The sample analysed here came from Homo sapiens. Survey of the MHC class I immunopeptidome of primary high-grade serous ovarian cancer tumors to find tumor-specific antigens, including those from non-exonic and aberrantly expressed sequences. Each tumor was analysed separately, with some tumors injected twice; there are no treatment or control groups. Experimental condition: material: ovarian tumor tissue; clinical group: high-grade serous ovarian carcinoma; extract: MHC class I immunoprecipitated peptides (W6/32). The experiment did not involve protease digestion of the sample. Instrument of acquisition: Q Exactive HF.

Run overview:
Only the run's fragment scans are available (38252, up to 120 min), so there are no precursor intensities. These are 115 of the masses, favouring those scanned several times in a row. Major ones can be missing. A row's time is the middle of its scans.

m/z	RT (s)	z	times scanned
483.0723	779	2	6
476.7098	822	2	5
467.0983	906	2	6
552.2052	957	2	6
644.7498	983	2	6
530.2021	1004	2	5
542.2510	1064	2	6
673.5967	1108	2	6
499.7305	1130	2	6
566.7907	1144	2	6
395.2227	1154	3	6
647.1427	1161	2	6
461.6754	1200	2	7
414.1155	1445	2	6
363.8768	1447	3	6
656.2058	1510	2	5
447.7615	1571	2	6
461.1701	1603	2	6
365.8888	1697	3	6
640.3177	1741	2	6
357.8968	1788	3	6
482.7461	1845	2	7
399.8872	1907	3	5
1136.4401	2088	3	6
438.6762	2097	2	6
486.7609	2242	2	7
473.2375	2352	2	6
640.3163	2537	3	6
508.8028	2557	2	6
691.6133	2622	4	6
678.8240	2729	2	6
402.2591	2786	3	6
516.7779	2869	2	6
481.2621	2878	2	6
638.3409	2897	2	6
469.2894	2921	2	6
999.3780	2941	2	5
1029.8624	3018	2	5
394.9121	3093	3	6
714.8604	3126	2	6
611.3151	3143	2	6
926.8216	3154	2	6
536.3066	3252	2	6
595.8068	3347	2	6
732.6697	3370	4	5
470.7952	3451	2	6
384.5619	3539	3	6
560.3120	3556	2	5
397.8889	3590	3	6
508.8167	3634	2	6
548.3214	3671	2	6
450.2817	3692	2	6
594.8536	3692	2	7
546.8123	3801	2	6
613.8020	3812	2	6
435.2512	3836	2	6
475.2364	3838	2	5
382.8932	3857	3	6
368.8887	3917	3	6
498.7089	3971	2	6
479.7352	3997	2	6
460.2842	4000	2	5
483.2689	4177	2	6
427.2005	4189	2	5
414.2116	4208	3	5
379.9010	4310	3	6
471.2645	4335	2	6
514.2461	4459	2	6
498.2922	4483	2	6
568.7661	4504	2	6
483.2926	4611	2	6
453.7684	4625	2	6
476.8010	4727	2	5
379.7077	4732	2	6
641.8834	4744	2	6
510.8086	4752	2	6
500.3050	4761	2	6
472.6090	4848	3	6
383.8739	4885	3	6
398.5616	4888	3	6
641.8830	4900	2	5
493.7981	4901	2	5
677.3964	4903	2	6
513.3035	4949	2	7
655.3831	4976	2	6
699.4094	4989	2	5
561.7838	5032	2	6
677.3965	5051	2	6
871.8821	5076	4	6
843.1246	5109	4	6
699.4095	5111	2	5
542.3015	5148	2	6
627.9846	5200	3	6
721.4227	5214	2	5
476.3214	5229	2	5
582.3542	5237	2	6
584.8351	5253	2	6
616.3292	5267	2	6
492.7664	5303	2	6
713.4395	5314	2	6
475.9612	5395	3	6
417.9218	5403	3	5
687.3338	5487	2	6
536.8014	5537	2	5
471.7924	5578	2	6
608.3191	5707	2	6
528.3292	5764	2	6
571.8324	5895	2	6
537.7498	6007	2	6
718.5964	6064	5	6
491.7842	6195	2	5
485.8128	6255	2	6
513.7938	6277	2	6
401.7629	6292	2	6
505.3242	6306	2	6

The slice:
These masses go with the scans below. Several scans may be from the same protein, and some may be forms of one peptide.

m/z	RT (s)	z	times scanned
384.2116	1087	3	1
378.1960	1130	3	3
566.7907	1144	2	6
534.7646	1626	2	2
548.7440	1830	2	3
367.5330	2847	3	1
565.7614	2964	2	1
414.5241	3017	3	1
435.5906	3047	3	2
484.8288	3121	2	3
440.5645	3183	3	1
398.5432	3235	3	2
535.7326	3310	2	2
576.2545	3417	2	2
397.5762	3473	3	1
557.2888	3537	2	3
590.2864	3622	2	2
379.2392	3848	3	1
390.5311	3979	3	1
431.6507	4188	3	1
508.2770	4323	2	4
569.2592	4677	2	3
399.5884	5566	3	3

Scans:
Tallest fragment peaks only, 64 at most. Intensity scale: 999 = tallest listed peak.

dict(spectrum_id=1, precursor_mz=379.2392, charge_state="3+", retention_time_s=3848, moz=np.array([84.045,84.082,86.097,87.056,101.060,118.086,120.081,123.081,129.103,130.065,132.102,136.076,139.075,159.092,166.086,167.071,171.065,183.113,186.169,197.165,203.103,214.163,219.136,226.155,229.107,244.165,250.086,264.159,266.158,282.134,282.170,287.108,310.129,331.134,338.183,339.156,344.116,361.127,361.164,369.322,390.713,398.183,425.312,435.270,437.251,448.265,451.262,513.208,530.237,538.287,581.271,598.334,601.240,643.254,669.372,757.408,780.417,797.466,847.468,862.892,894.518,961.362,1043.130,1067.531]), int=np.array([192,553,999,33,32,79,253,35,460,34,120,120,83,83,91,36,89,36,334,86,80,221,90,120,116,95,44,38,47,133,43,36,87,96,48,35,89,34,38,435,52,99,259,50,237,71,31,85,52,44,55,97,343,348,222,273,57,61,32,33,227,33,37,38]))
Candidate peptides:
  KIPKAYIRF, very strong
From: Nardilysin (NRDC, O43847)
Ions assigned: y1 at 166.086, y3 at 435.270, y4 at 598.334, y5 at 669.372, y6 at 797.466, y7 at 894.518, immonium K-NH3 at 84.082, immonium L/I at 86.097, immonium F at 120.081, immonium Y at 136.076

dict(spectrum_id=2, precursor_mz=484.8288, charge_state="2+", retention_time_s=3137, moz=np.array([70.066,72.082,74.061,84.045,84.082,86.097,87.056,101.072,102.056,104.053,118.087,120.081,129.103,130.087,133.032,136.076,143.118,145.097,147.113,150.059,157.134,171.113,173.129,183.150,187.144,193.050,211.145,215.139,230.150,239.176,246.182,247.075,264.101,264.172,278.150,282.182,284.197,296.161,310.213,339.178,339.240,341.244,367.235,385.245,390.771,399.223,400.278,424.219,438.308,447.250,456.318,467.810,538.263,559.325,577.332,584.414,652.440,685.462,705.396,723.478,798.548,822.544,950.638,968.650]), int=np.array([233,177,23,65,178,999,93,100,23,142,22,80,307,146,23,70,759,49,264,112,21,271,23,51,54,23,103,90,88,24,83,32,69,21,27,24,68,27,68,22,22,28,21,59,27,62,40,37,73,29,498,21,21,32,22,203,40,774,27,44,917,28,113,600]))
Candidate peptides:
  GLLTKPIVK, very strong
From: Kelch repeat and BTB domain-containing protein 6 (KBTBD6, Q86V97) (or a close relative)
Ions assigned: y1 at 147.113, y2 at 246.182, y4 at 456.318, y5 at 584.414, y6 at 685.462, y7 at 798.548, b2 at 171.113, b3 at 284.197, b4 at 385.245, b7 at 723.478, b8 at 822.544, y1-H2O at 129.103, y1-NH3 at 130.087, y4-H2O at 438.308, y7-H2O^2+ at 390.771, b4-H2O at 367.235, a2 at 143.118, parent at 968.650, int. PI-CO at 183.150, int. LT-CO at 187.144, int. PI at 211.145, int. LT at 215.139, int. TK at 230.150, int. PIV at 310.213, int. KPI at 339.240, immonium P at 70.066, immonium V at 72.082, immonium T at 74.061, immonium K-NH3 at 84.082, immonium L/I at 86.097

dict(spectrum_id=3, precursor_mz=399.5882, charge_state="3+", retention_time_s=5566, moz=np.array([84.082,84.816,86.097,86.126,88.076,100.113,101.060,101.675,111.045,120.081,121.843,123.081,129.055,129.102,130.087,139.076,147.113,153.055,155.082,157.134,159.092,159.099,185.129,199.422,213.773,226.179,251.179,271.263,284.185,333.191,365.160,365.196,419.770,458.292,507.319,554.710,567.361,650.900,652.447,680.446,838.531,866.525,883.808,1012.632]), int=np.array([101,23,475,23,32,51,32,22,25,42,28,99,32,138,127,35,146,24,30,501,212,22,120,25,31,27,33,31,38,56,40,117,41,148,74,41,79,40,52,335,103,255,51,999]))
Candidate peptides: no confident match

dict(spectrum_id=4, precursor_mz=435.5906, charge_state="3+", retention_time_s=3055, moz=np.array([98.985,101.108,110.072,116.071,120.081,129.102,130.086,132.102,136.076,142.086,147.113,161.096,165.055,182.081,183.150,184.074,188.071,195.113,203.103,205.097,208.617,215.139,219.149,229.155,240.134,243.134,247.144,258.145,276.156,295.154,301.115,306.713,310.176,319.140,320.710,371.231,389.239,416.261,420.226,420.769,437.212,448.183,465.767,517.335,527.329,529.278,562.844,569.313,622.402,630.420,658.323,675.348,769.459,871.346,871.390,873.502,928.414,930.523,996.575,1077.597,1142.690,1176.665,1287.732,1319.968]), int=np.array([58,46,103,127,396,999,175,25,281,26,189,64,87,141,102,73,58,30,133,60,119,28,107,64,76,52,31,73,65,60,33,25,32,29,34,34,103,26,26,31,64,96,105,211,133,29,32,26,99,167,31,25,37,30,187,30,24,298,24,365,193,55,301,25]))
Candidate peptides:
  KVFGNEIKLEK, very strong
From: Nucleolin (NCL, P19338)
Ions assigned: y1 at 147.113, y2 at 276.156, y3 at 389.239, y4 at 517.335, y5 at 630.420, y7 at 873.502, y8 at 930.523, y8^2+ at 465.767, y9 at 1077.597, y10 at 1176.665, b6 at 675.348, y1-H2O at 129.102, y1-NH3 at 130.086, y2-H2O at 258.145, y3-H2O at 371.231, b5-NH3 at 529.278, b6-NH3 at 658.323, a1 at 101.108, int. GNE at 301.115, int. FGN at 319.140, int. FGNE at 448.183, immonium F at 120.081

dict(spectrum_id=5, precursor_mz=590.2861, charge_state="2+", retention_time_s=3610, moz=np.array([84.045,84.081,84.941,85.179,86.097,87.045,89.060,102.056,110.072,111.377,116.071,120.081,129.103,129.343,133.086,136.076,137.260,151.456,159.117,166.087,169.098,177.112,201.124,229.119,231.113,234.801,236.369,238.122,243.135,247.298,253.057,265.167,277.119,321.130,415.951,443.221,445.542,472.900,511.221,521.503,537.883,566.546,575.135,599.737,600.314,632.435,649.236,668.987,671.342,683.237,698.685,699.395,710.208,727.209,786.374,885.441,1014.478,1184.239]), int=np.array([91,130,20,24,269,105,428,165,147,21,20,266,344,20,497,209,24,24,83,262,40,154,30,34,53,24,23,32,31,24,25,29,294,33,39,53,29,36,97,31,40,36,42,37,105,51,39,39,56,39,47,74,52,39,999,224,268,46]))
Candidate peptides:
  GRVTGEADVEF, very strong
From: Heterogeneous nuclear ribonucleoprotein H (HNRNPH1, P31943) (or a close relative)
Ions assigned: y1 at 166.087, b6 at 600.314, b7 at 671.342, b8 at 786.374, b9 at 885.441, b9^2+ at 443.221, b10 at 1014.478, y2-H2O at 277.119, immonium E-H2O at 84.045, immonium E at 102.056, immonium F at 120.081

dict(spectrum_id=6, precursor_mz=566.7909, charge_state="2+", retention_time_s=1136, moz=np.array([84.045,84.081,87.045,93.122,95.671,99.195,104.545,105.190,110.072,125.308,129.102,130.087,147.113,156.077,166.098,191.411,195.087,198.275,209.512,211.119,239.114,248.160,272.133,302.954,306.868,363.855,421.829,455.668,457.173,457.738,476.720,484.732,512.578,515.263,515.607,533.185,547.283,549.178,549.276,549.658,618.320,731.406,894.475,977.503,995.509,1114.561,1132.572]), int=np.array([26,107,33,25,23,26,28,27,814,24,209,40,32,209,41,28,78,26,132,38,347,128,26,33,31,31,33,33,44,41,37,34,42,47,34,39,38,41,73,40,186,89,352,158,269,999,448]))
Candidate peptides:
  HTYLANGQTK, very strong
From: Thioredoxin-interacting protein (TXNIP, Q9H3M7)
Ions assigned: y1 at 147.113, y2 at 248.160, y5 at 547.283, y6 at 618.320, y7 at 731.406, y8 at 894.475, y9 at 995.509, b2 at 239.114, b4 at 515.263, y1-H2O at 129.102, y1-NH3 at 130.087, y9-H2O at 977.503, b9-H2O^2+ at 484.732, a2 at 211.119, parent at 1132.572, immonium Q-NH3 at 84.045, immonium K-NH3 at 84.081, immonium H at 110.072

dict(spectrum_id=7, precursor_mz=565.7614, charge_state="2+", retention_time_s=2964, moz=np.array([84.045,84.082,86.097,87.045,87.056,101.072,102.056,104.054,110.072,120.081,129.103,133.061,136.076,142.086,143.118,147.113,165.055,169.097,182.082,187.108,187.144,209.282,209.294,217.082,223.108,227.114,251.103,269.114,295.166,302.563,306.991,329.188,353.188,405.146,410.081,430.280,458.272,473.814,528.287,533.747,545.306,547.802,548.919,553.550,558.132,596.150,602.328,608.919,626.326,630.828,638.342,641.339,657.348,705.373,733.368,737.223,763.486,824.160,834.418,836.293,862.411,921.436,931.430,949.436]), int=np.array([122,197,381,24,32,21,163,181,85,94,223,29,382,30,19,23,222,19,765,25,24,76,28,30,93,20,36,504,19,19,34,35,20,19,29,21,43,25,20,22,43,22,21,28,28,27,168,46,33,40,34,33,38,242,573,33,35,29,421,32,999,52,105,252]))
Candidate peptides:
  SRTLSGMESY, very strong
From: T-complex protein 1 subunit delta (CCT4, P50991)
Ions assigned: y1 at 182.082, y2 at 269.114, b4 at 458.272, b5 at 545.306, b6 at 602.328, b7 at 733.368, b8 at 862.411, b9 at 949.436, y2-H2O at 251.103, b2-NH3 at 227.114, b9-H2O at 931.430, a4 at 430.280, a7 at 705.373, a8 at 834.418, int. ES at 217.082, int. SGME at 405.146, immonium E-H2O at 84.045, immonium L/I at 86.097, immonium E at 102.056, immonium M at 104.054, immonium Y at 136.076

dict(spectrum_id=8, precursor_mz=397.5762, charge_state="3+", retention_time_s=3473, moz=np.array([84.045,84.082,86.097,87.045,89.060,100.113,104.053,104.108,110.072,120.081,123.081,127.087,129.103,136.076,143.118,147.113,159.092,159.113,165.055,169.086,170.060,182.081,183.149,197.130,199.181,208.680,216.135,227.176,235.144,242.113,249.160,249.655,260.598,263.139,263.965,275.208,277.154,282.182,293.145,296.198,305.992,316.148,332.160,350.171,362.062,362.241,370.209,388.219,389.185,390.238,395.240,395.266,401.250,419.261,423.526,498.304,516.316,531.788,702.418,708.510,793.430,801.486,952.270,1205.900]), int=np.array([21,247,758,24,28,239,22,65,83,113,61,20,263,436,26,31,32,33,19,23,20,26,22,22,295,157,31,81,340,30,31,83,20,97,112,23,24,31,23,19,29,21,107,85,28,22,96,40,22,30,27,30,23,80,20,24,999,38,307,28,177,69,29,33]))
Candidate peptides:
  LIYVSVPGSKK, very strong
From: Thioredoxin-interacting protein (TXNIP, Q9H3M7)
Ions assigned: y1 at 147.113, y2 at 275.208, y3 at 362.241, y4 at 419.261, y5 at 516.316, y7 at 702.418, y8 at 801.486, y8^2+ at 401.250, b2 at 227.176, b3 at 390.238, y1-H2O at 129.103, y5-H2O at 498.304, y5-H2O^2+ at 249.655, a2 at 199.181, int. VP at 197.130, int. SK at 216.135, int. YV-CO at 235.144, int. PGS at 242.113, int. IY-CO at 249.160, int. YV at 263.139, int. IY at 277.154, int. YVS-H2O at 332.160, int. YVS at 350.171, int. PGSK at 370.209, immonium K-NH3 at 84.082, immonium L/I at 86.097, immonium Y at 136.076

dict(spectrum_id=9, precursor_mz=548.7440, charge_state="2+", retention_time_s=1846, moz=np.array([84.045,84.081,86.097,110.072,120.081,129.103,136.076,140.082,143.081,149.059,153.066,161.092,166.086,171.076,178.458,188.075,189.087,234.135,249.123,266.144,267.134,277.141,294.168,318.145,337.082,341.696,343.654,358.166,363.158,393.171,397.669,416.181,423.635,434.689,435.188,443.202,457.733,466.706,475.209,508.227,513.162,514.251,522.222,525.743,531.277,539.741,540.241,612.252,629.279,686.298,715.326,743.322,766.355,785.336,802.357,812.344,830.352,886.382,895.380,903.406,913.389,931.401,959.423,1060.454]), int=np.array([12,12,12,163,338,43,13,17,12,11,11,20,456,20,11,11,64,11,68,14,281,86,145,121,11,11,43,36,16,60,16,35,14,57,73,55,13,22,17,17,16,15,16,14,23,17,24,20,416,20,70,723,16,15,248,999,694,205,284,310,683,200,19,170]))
Candidate peptides:
  HRYGDGGSTF, very strong
From: Heterogeneous nuclear ribonucleoprotein H (HNRNPH1, P31943)
Ions assigned: y1 at 166.086, y2 at 267.134, y9 at 959.423, b2 at 294.168, b4 at 514.251, b5 at 629.279, b6 at 686.298, b6^2+ at 343.654, b7 at 743.322, b8 at 830.352, b9 at 931.401, y2-H2O at 249.123, b2-NH3 at 277.141, b5-NH3 at 612.252, b7-H2O^2+ at 363.158, b8-H2O at 812.344, b9-H2O at 913.389, a7 at 715.326, a8 at 802.357, a9 at 903.406, parent-H2O^2+ at 539.741, int. ST-CO at 161.092, int. ST-H2O at 171.076, int. ST at 189.087, immonium H at 110.072, immonium F at 120.081, immonium Y at 136.076

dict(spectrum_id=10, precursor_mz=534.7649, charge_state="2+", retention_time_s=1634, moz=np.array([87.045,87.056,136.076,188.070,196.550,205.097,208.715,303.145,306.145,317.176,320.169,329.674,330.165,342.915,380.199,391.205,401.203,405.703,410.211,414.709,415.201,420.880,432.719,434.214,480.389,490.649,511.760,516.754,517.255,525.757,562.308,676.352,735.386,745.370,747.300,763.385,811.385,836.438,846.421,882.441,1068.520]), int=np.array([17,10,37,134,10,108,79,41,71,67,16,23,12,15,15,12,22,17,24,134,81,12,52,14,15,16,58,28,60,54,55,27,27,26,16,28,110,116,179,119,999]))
Candidate peptides:
  YRGGKNSTW, very strong
From: Nucleolin (NCL, P19338)
Ions assigned: y1 at 205.097, y2 at 306.145, b2 at 320.169, b4 at 434.214, b5 at 562.308, b6 at 676.352, b7 at 763.385, b8^2+ at 432.719, b2-NH3 at 303.145, b6-H2O^2+ at 329.674, b6-NH3^2+ at 330.165, b7-H2O at 745.370, b8-H2O at 846.421, a7 at 735.386, parent-H2O^2+ at 525.757, parent at 1068.520, immonium N at 87.056, immonium Y at 136.076

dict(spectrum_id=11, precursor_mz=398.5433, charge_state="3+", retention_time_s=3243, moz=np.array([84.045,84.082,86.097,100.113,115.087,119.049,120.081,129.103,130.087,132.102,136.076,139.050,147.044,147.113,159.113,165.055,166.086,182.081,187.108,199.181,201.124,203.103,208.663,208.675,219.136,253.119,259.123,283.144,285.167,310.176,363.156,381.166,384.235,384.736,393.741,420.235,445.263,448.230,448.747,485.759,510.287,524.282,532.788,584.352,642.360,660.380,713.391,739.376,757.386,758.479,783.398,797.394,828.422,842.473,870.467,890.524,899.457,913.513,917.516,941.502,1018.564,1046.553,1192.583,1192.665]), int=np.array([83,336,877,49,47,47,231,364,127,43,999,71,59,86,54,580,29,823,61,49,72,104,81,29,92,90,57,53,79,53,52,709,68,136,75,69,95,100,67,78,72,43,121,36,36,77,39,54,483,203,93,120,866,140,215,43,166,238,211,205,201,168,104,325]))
Candidate peptides:
  KRLDEDLAAY, very strong
From: 2',3'-cyclic-nucleotide 3'-phosphodiesterase (CNP, P09543)
Ions assigned: y1 at 182.081, y2 at 253.119, b5 at 642.360, b6 at 757.386, b7 at 870.467, b8 at 941.502, b6-H2O at 739.376, a7 at 842.473, a8 at 913.513, immonium E-H2O at 84.045, immonium K-NH3 at 84.082, immonium L/I at 86.097, immonium Y at 136.076

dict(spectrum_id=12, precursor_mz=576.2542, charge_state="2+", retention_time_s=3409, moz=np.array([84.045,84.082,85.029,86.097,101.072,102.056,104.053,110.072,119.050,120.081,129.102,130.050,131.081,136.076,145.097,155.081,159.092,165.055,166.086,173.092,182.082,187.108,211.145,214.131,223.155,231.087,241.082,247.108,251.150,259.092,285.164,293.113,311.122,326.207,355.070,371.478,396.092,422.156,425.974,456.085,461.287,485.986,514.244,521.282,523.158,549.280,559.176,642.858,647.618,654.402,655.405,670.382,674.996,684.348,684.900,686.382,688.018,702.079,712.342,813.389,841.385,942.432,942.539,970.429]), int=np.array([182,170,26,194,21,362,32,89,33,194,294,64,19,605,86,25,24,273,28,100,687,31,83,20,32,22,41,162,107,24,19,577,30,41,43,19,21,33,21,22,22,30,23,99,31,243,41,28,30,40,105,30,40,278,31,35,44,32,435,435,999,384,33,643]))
Candidate peptides:
  GRTSFYEEY, very strong
From: GDH/6PGL endoplasmic bifunctional protein (H6PD, O95479)
Ions assigned: y1 at 182.082, y2 at 311.122, b2 at 214.131, b5 at 549.280, b6 at 712.342, b7 at 841.385, b8 at 970.429, y2-H2O at 293.113, y3-H2O at 422.156, a5 at 521.282, a6 at 684.348, a7 at 813.389, a8 at 942.432, int. EE-H2O at 241.082, int. EE at 259.092, immonium E-H2O at 84.045, immonium E at 102.056, immonium F at 120.081, immonium Y at 136.076

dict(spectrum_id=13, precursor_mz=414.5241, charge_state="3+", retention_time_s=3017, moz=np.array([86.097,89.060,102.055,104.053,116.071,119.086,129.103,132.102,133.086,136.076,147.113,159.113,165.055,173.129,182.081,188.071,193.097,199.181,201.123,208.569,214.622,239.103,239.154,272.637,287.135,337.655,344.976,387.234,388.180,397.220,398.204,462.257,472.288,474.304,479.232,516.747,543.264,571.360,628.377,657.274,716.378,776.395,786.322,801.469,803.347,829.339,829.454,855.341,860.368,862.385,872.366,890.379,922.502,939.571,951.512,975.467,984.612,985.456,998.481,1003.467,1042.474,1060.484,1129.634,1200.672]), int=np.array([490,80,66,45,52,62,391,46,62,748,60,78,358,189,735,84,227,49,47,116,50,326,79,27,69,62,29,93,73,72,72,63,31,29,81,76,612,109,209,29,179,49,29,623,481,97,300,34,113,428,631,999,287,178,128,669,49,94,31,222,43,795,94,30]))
Candidate peptides:
  RRDDMESLGY, very strong
From: Casein kinase I isoform alpha-like (CSNK1A1L, Q8N752) (or a close relative)
Ions assigned: y1 at 182.081, y2 at 239.103, b3^2+ at 214.622, b4 at 543.264, b5^2+ at 337.655, b6 at 803.347, b7 at 890.379, b8 at 1003.467, b9 at 1060.484, b5-NH3 at 657.274, b6-NH3 at 786.322, b7-H2O at 872.366, b8-H2O at 985.456, b9-H2O at 1042.474, a7 at 862.385, a8 at 975.467, int. SL-CO at 173.129, int. SL at 201.123, immonium L/I at 86.097, immonium E at 102.055, immonium M at 104.053, immonium Y at 136.076

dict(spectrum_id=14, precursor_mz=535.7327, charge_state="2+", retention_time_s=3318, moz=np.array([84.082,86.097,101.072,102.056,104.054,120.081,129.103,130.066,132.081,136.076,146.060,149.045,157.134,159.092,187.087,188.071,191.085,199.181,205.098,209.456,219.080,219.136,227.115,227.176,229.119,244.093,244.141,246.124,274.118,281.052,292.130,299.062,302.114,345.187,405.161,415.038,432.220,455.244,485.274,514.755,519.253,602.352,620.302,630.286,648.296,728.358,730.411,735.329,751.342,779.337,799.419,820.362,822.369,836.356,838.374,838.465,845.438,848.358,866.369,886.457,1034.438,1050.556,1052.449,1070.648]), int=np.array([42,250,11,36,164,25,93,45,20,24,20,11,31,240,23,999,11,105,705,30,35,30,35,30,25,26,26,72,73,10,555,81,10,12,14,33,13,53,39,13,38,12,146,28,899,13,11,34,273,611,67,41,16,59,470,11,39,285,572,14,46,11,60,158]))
Candidate peptides:
  SRTSSEMSW, very strong
From: Thioredoxin-interacting protein (TXNIP, Q9H3M7)
Ions assigned: y1 at 205.098, y2 at 292.130, b2 at 244.141, b3 at 345.187, b4 at 432.220, b5 at 519.253, b6 at 648.296, b7 at 779.337, b8 at 866.369, y1-H2O at 187.087, y2-H2O at 274.118, y3-H2O at 405.161, b2-NH3 at 227.115, b6-H2O at 630.286, b8-H2O at 848.358, a6 at 620.302, a7 at 751.342, a8 at 838.374, int. MS-CO at 191.085, int. MS at 219.080, immonium E at 102.056, immonium M at 104.054, immonium W at 159.092

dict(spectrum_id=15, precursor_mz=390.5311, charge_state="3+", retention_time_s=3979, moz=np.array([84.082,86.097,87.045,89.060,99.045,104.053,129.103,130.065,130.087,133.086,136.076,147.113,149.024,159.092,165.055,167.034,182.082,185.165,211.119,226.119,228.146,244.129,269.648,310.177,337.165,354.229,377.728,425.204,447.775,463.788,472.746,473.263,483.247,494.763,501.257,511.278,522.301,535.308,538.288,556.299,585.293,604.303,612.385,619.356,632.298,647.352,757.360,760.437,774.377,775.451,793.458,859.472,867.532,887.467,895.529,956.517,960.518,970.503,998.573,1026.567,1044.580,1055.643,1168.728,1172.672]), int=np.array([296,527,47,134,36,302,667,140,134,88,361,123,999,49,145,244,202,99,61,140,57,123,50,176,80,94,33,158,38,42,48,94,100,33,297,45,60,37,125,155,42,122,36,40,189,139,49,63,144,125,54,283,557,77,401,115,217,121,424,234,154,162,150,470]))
Candidate peptides:
  ARWSMIDKY, very strong
From: Nardilysin (NRDC, O43847)
Ions assigned: y1 at 182.082, y2 at 310.177, y3 at 425.204, y4 at 538.288, y4^2+ at 269.648, b2 at 228.146, b4 at 501.257, b5 at 632.298, b2-NH3 at 211.119, b4-H2O at 483.247, b8-H2O at 970.503, a4 at 473.263, a5 at 604.303, parent^2+ at 585.293, immonium K-NH3 at 84.082, immonium L/I at 86.097, immonium M at 104.053, immonium Y at 136.076, immonium W at 159.092

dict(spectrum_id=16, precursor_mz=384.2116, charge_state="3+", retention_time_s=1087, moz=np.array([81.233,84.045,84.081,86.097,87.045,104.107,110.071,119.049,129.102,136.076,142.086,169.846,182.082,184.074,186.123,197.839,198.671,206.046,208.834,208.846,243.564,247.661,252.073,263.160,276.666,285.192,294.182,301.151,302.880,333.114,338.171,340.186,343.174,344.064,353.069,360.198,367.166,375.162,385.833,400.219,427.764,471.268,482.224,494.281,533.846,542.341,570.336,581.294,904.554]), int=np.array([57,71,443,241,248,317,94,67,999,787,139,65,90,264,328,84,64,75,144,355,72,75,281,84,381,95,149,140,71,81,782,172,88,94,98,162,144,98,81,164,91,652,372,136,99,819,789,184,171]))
Candidate peptides:
  ARDKVVGKDY, very strong
From: F-actin-capping protein subunit beta (CAPZB, P47756)
Ions assigned: y1 at 182.082, y4 at 482.224, y5 at 581.294, b3 at 343.174, b4 at 471.268, b5 at 570.336, b8^2+ at 427.764, b5-H2O^2+ at 276.666, a5 at 542.341, int. VGK at 285.192, int. GKD at 301.151, int. VGKD at 400.219, immonium K-NH3 at 84.081, immonium Y at 136.076

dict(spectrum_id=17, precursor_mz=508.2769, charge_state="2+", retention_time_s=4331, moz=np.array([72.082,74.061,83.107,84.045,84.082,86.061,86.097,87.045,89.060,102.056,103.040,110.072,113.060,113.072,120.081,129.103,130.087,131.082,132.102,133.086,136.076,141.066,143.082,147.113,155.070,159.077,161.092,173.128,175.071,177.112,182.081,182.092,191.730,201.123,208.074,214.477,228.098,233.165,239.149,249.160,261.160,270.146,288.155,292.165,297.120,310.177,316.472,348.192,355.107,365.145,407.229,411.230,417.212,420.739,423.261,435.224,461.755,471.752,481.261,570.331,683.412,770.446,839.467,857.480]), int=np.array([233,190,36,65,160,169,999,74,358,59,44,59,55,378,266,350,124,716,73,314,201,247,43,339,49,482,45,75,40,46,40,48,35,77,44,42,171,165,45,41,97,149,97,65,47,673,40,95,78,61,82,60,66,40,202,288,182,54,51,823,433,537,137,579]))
Candidate peptides:
  GTSSLFIYK, very strong
From: BBSome complex assembly protein BBS10 (BBS10, Q8TAM1)
Ions assigned: y1 at 147.113, y2 at 310.177, y3 at 423.261, y4 at 570.331, y5 at 683.412, y6 at 770.446, y7 at 857.480, b2 at 159.077, y1-H2O at 129.103, y1-NH3 at 130.087, y2-H2O at 292.165, y7-H2O at 839.467, b2-H2O at 141.066, b3-H2O at 228.098, a2 at 131.082, int. SL-CO at 173.128, int. SS at 175.071, int. SL at 201.123, int. LF-CO at 233.165, int. LF at 261.160, int. SSL-H2O at 270.146, int. SSL at 288.155, int. SLF at 348.192, int. SSLF at 435.224, immonium T at 74.061, immonium K-NH3 at 84.082, immonium L/I at 86.097, immonium F at 120.081, immonium Y at 136.076

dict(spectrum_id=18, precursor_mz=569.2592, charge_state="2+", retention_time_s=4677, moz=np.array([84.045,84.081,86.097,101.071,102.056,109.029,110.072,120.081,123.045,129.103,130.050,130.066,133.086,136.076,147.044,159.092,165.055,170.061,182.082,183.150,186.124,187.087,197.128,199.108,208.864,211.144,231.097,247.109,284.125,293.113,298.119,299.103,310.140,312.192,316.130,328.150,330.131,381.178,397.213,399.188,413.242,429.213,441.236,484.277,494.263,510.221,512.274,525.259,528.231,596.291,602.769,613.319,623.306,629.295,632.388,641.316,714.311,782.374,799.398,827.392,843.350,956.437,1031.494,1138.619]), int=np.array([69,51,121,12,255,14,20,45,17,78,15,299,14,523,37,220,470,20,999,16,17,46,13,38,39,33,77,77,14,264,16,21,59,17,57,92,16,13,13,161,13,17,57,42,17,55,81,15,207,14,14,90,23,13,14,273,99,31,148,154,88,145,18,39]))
Candidate peptides:
  LPTEAEWEY, very strong
From: Formylglycine-generating enzyme (SUMF1, Q8NBK3)
Ions assigned: y1 at 182.082, b2 at 211.144, b3 at 312.192, b4 at 441.236, b5 at 512.274, b6 at 641.316, b7 at 827.392, b8 at 956.437, y2-H2O at 293.113, b5-H2O at 494.263, b6-H2O at 623.306, a2 at 183.150, a4 at 413.242, a5 at 484.277, a6 at 613.319, a7 at 799.398, int. PT at 199.108, int. TE at 231.097, int. EW-H2O at 298.119, int. PTE-H2O at 310.140, int. EW at 316.130, int. PTE at 328.150, int. EAE at 330.131, int. PTEA at 399.188, int. PTEAE at 528.231, int. PTEAEW at 714.311, immonium E-H2O at 84.045, immonium L/I at 86.097, immonium E at 102.056, immonium Y at 136.076, immonium W at 159.092

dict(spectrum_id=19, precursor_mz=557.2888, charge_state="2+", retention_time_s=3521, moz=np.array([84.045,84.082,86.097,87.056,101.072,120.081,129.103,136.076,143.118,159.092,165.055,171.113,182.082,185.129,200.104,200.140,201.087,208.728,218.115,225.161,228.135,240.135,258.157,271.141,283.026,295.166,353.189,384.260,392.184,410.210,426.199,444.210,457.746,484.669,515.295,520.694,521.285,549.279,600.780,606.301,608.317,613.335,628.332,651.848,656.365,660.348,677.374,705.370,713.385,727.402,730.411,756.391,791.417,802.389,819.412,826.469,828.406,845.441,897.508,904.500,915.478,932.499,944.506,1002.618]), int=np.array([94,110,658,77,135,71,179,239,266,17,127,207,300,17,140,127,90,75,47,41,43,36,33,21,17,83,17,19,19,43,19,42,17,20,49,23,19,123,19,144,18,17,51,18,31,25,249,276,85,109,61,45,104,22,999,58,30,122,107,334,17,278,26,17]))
Candidate peptides:
  TRYQGVNLY, very strong
From: Polyadenylate-binding protein 1 (PABPC1, P11940)
Ions assigned: y1 at 182.082, y2 at 295.166, b2 at 258.157, b4 at 549.279, b5 at 606.301, b6 at 705.370, b6^2+ at 353.189, b7 at 819.412, b7^2+ at 410.210, b8 at 932.499, y3-NH3 at 392.184, b7-NH3 at 802.389, b8-NH3 at 915.478, b8-H2O^2+ at 457.746, a4 at 521.285, a6 at 677.374, a7 at 791.417, a8 at 904.500, int. NL-CO at 200.140, int. NL at 228.135, int. GVN at 271.141, immonium Q-NH3 at 84.045, immonium L/I at 86.097, immonium N at 87.056, immonium Q at 101.072, immonium Y at 136.076
Another precursor seems to contribute: GLVDEKALAQA/2 at m/z 557.81, with b2 at 171.113, y2 at 218.115, b7 at 713.385, y7 at 730.411, b8 at 826.469, y8 at 845.441, b9 at 897.508, y9 at 944.506

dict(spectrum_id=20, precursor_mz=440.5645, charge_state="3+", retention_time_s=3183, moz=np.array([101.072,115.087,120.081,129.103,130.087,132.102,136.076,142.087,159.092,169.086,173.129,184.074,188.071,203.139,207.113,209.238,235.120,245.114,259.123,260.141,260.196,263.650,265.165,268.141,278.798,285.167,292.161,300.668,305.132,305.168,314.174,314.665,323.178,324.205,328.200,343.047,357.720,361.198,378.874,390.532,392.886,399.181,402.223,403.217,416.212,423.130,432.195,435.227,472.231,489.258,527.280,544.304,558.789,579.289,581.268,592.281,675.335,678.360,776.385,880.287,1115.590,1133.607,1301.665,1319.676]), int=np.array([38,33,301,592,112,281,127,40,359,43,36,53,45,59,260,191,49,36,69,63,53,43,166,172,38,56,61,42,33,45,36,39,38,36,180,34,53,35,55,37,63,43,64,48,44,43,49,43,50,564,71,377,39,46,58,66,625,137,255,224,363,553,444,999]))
Candidate peptides:
  QRMKTWQRW, very strong
From: Sorting nexin-1 (SNX1, Q13596)
Ions assigned: y2 at 361.198, y3 at 489.258, y4 at 675.335, y5 at 776.385, b2 at 285.167, b3 at 416.212, b4 at 544.304, b5^2+ at 323.178, b8 at 1115.590, y3-NH3 at 472.231, b2-NH3 at 268.141, b3-NH3 at 399.181, b4-NH3 at 527.280, b4-H2O^2+ at 263.650, b5-H2O^2+ at 314.174, b5-NH3^2+ at 314.665, a1 at 101.072, parent at 1319.676, immonium W at 159.092

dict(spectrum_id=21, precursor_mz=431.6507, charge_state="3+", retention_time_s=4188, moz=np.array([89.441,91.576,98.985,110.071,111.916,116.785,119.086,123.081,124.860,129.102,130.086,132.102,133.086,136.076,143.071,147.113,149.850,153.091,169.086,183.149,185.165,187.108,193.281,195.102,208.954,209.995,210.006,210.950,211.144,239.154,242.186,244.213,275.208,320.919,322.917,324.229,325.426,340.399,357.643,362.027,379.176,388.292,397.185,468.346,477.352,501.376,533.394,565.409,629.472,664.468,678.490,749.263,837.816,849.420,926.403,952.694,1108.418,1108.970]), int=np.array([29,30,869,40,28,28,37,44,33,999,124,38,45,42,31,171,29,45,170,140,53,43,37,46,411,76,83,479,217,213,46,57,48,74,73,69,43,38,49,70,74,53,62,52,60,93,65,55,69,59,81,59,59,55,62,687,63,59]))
Candidate peptides:
  KVLPLLKIIKK, very strong
From: E3 SUMO-protein ligase RanBP2 (RANBP2, P49792) (or a close relative)
Ions assigned: y1 at 147.113, y2 at 275.208, y3 at 388.292, y4 at 501.376, y5 at 629.472, y8 at 952.694, y9^2+ at 533.394, y1-H2O at 129.102, y1-NH3 at 130.086, b2-NH3 at 211.144, b3-NH3 at 324.229, b10-NH3^2+ at 565.409, int. PLLKII at 678.490

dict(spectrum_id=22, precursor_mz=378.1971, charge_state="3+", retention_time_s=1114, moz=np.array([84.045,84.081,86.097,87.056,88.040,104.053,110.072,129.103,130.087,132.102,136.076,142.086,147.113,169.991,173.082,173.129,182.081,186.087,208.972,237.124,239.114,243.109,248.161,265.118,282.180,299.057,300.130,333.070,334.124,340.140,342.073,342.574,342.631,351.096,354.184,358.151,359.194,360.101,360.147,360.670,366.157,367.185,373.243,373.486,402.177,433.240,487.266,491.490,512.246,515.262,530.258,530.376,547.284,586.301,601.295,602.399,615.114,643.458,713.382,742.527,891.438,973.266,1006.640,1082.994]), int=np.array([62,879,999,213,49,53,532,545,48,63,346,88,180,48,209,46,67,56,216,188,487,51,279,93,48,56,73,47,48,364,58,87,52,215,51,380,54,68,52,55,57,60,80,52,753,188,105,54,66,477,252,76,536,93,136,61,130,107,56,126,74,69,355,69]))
Same neutral mass as scan 6, at another charge and at about the same time. The peaks in common include scan 6's b2, b4, y1, y2 and y5.
Candidate peptides:
  HTYLANGQTK, very strong
From: Thioredoxin-interacting protein (TXNIP, Q9H3M7)
Ions assigned: y1 at 147.113, y2 at 248.161, y4 at 433.240, y5 at 547.284, b2 at 239.114, b3 at 402.177, b4 at 515.262, b5 at 586.301, y1-H2O at 129.103, y1-NH3 at 130.087, y3-NH3 at 359.194, y5-NH3 at 530.258, y6-NH3 at 601.295, a4 at 487.266, int. AN at 186.087, int. TY-CO at 237.124, int. ANG at 243.109, int. TY at 265.118, int. NGQ at 300.130, immonium Q-NH3 at 84.045, immonium K-NH3 at 84.081, immonium L/I at 86.097, immonium N at 87.056, immonium H at 110.072, immonium Y at 136.076
Another precursor seems to contribute: KTYVIKRVK/3 at m/z 378.92, with y4 at 530.376, y5 at 643.458, y6 at 742.527, y8 at 1006.640

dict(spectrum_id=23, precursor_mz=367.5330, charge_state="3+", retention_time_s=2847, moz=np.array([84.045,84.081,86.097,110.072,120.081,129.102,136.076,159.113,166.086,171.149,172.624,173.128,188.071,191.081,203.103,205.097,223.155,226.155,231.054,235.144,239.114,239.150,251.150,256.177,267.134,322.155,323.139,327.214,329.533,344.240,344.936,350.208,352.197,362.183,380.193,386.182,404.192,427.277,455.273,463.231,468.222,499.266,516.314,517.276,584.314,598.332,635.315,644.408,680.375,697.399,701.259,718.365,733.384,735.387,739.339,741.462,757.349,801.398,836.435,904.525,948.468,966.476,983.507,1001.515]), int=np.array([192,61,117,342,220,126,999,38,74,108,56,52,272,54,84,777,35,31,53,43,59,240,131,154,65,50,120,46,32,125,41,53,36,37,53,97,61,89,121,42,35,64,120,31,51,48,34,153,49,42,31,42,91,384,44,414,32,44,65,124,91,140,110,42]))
Candidate peptides:
  VRAQELHTF, very strong
From: Ubiquitin-like FUBI-ribosomal protein eS30 fusion protein (FAU, P62861)
Ions assigned: y1 at 166.086, y2 at 267.134, y3 at 404.192, y4 at 517.276, y8 at 1001.515, b2 at 256.177, b3 at 327.214, b4 at 455.273, b5 at 584.314, b6 at 697.399, y3-H2O at 386.182, y4-H2O at 499.266, y6-NH3 at 757.349, y8-H2O at 983.507, b2-NH3 at 239.150, b2-NH3^2+ at 120.081, b6-NH3 at 680.375, a4 at 427.277, int. LHT at 352.197, int. ELH-H2O at 362.183, int. ELH at 380.193, immonium E-H2O at 84.045, immonium L/I at 86.097, immonium H at 110.072
Another precursor seems to contribute: VVYPKVIER/3 at m/z 368.23, with y4 at 516.314, y5 at 644.408, y6 at 741.462, y7 at 904.525

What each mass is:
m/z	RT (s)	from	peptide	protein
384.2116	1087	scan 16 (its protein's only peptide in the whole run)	ARDKVVGKDY	CAPZB (rests on one peptide)
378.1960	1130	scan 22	HTYLANGQTK	TXNIP
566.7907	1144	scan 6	HTYLANGQTK	TXNIP
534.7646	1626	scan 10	YRGGKNSTW	NCL
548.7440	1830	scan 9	HRYGDGGSTF	HNRNPH1
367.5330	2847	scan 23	VRAQELHTF	FAU
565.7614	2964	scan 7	SRTLSGMESY	CCT4
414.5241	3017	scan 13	RRDDMESLGY	CSNK1A1L (or a close relative)
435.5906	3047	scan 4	KVFGNEIKLEK	NCL
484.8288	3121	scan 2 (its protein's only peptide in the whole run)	GLLTKPIVK	KBTBD6 (or a close relative) (rests on one peptide)
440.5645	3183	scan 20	QRMKTWQRW	SNX1
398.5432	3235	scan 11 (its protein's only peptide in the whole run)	KRLDEDLAAY	CNP (rests on one peptide)
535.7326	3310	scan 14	SRTSSEMSW	TXNIP
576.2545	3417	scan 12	GRTSFYEEY	H6PD
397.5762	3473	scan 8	LIYVSVPGSKK	TXNIP
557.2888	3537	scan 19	TRYQGVNLY	PABPC1
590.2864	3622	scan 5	GRVTGEADVEF	HNRNPH1 (or a close relative)
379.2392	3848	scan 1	KIPKAYIRF	NRDC
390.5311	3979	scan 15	ARWSMIDKY	NRDC
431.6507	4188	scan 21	KVLPLLKIIKK	RANBP2 (or a close relative)
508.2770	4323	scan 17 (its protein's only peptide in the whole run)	GTSSLFIYK	BBS10 (rests on one peptide)
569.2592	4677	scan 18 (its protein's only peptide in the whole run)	LPTEAEWEY	SUMF1 (rests on one peptide)
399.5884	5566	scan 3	unknown	-

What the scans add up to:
- Scans 1 and 15: 2 peptides of Nardilysin (NRDC, O43847). These scans cover residues 700-708 and 824-832 of its 1151 residues.
- Scans 4 and 10: 2 peptides of Nucleolin (NCL, P19338). These scans cover residues 370-380 and 473-481 of its 710 residues.
- Scans 5 and 9: 2 peptides of Heterogeneous nuclear ribonucleoprotein H (HNRNPH1, P31943). These scans cover residues 274-283 and 325-335 of its 449 residues. 1 of the peptides could also come from a close relative.
- Scans 6, 8, 14 and 22: 3 peptides of Thioredoxin-interacting protein (TXNIP, Q9H3M7). These scans cover residues 219-228, 277-287 and 311-319 of its 391 residues.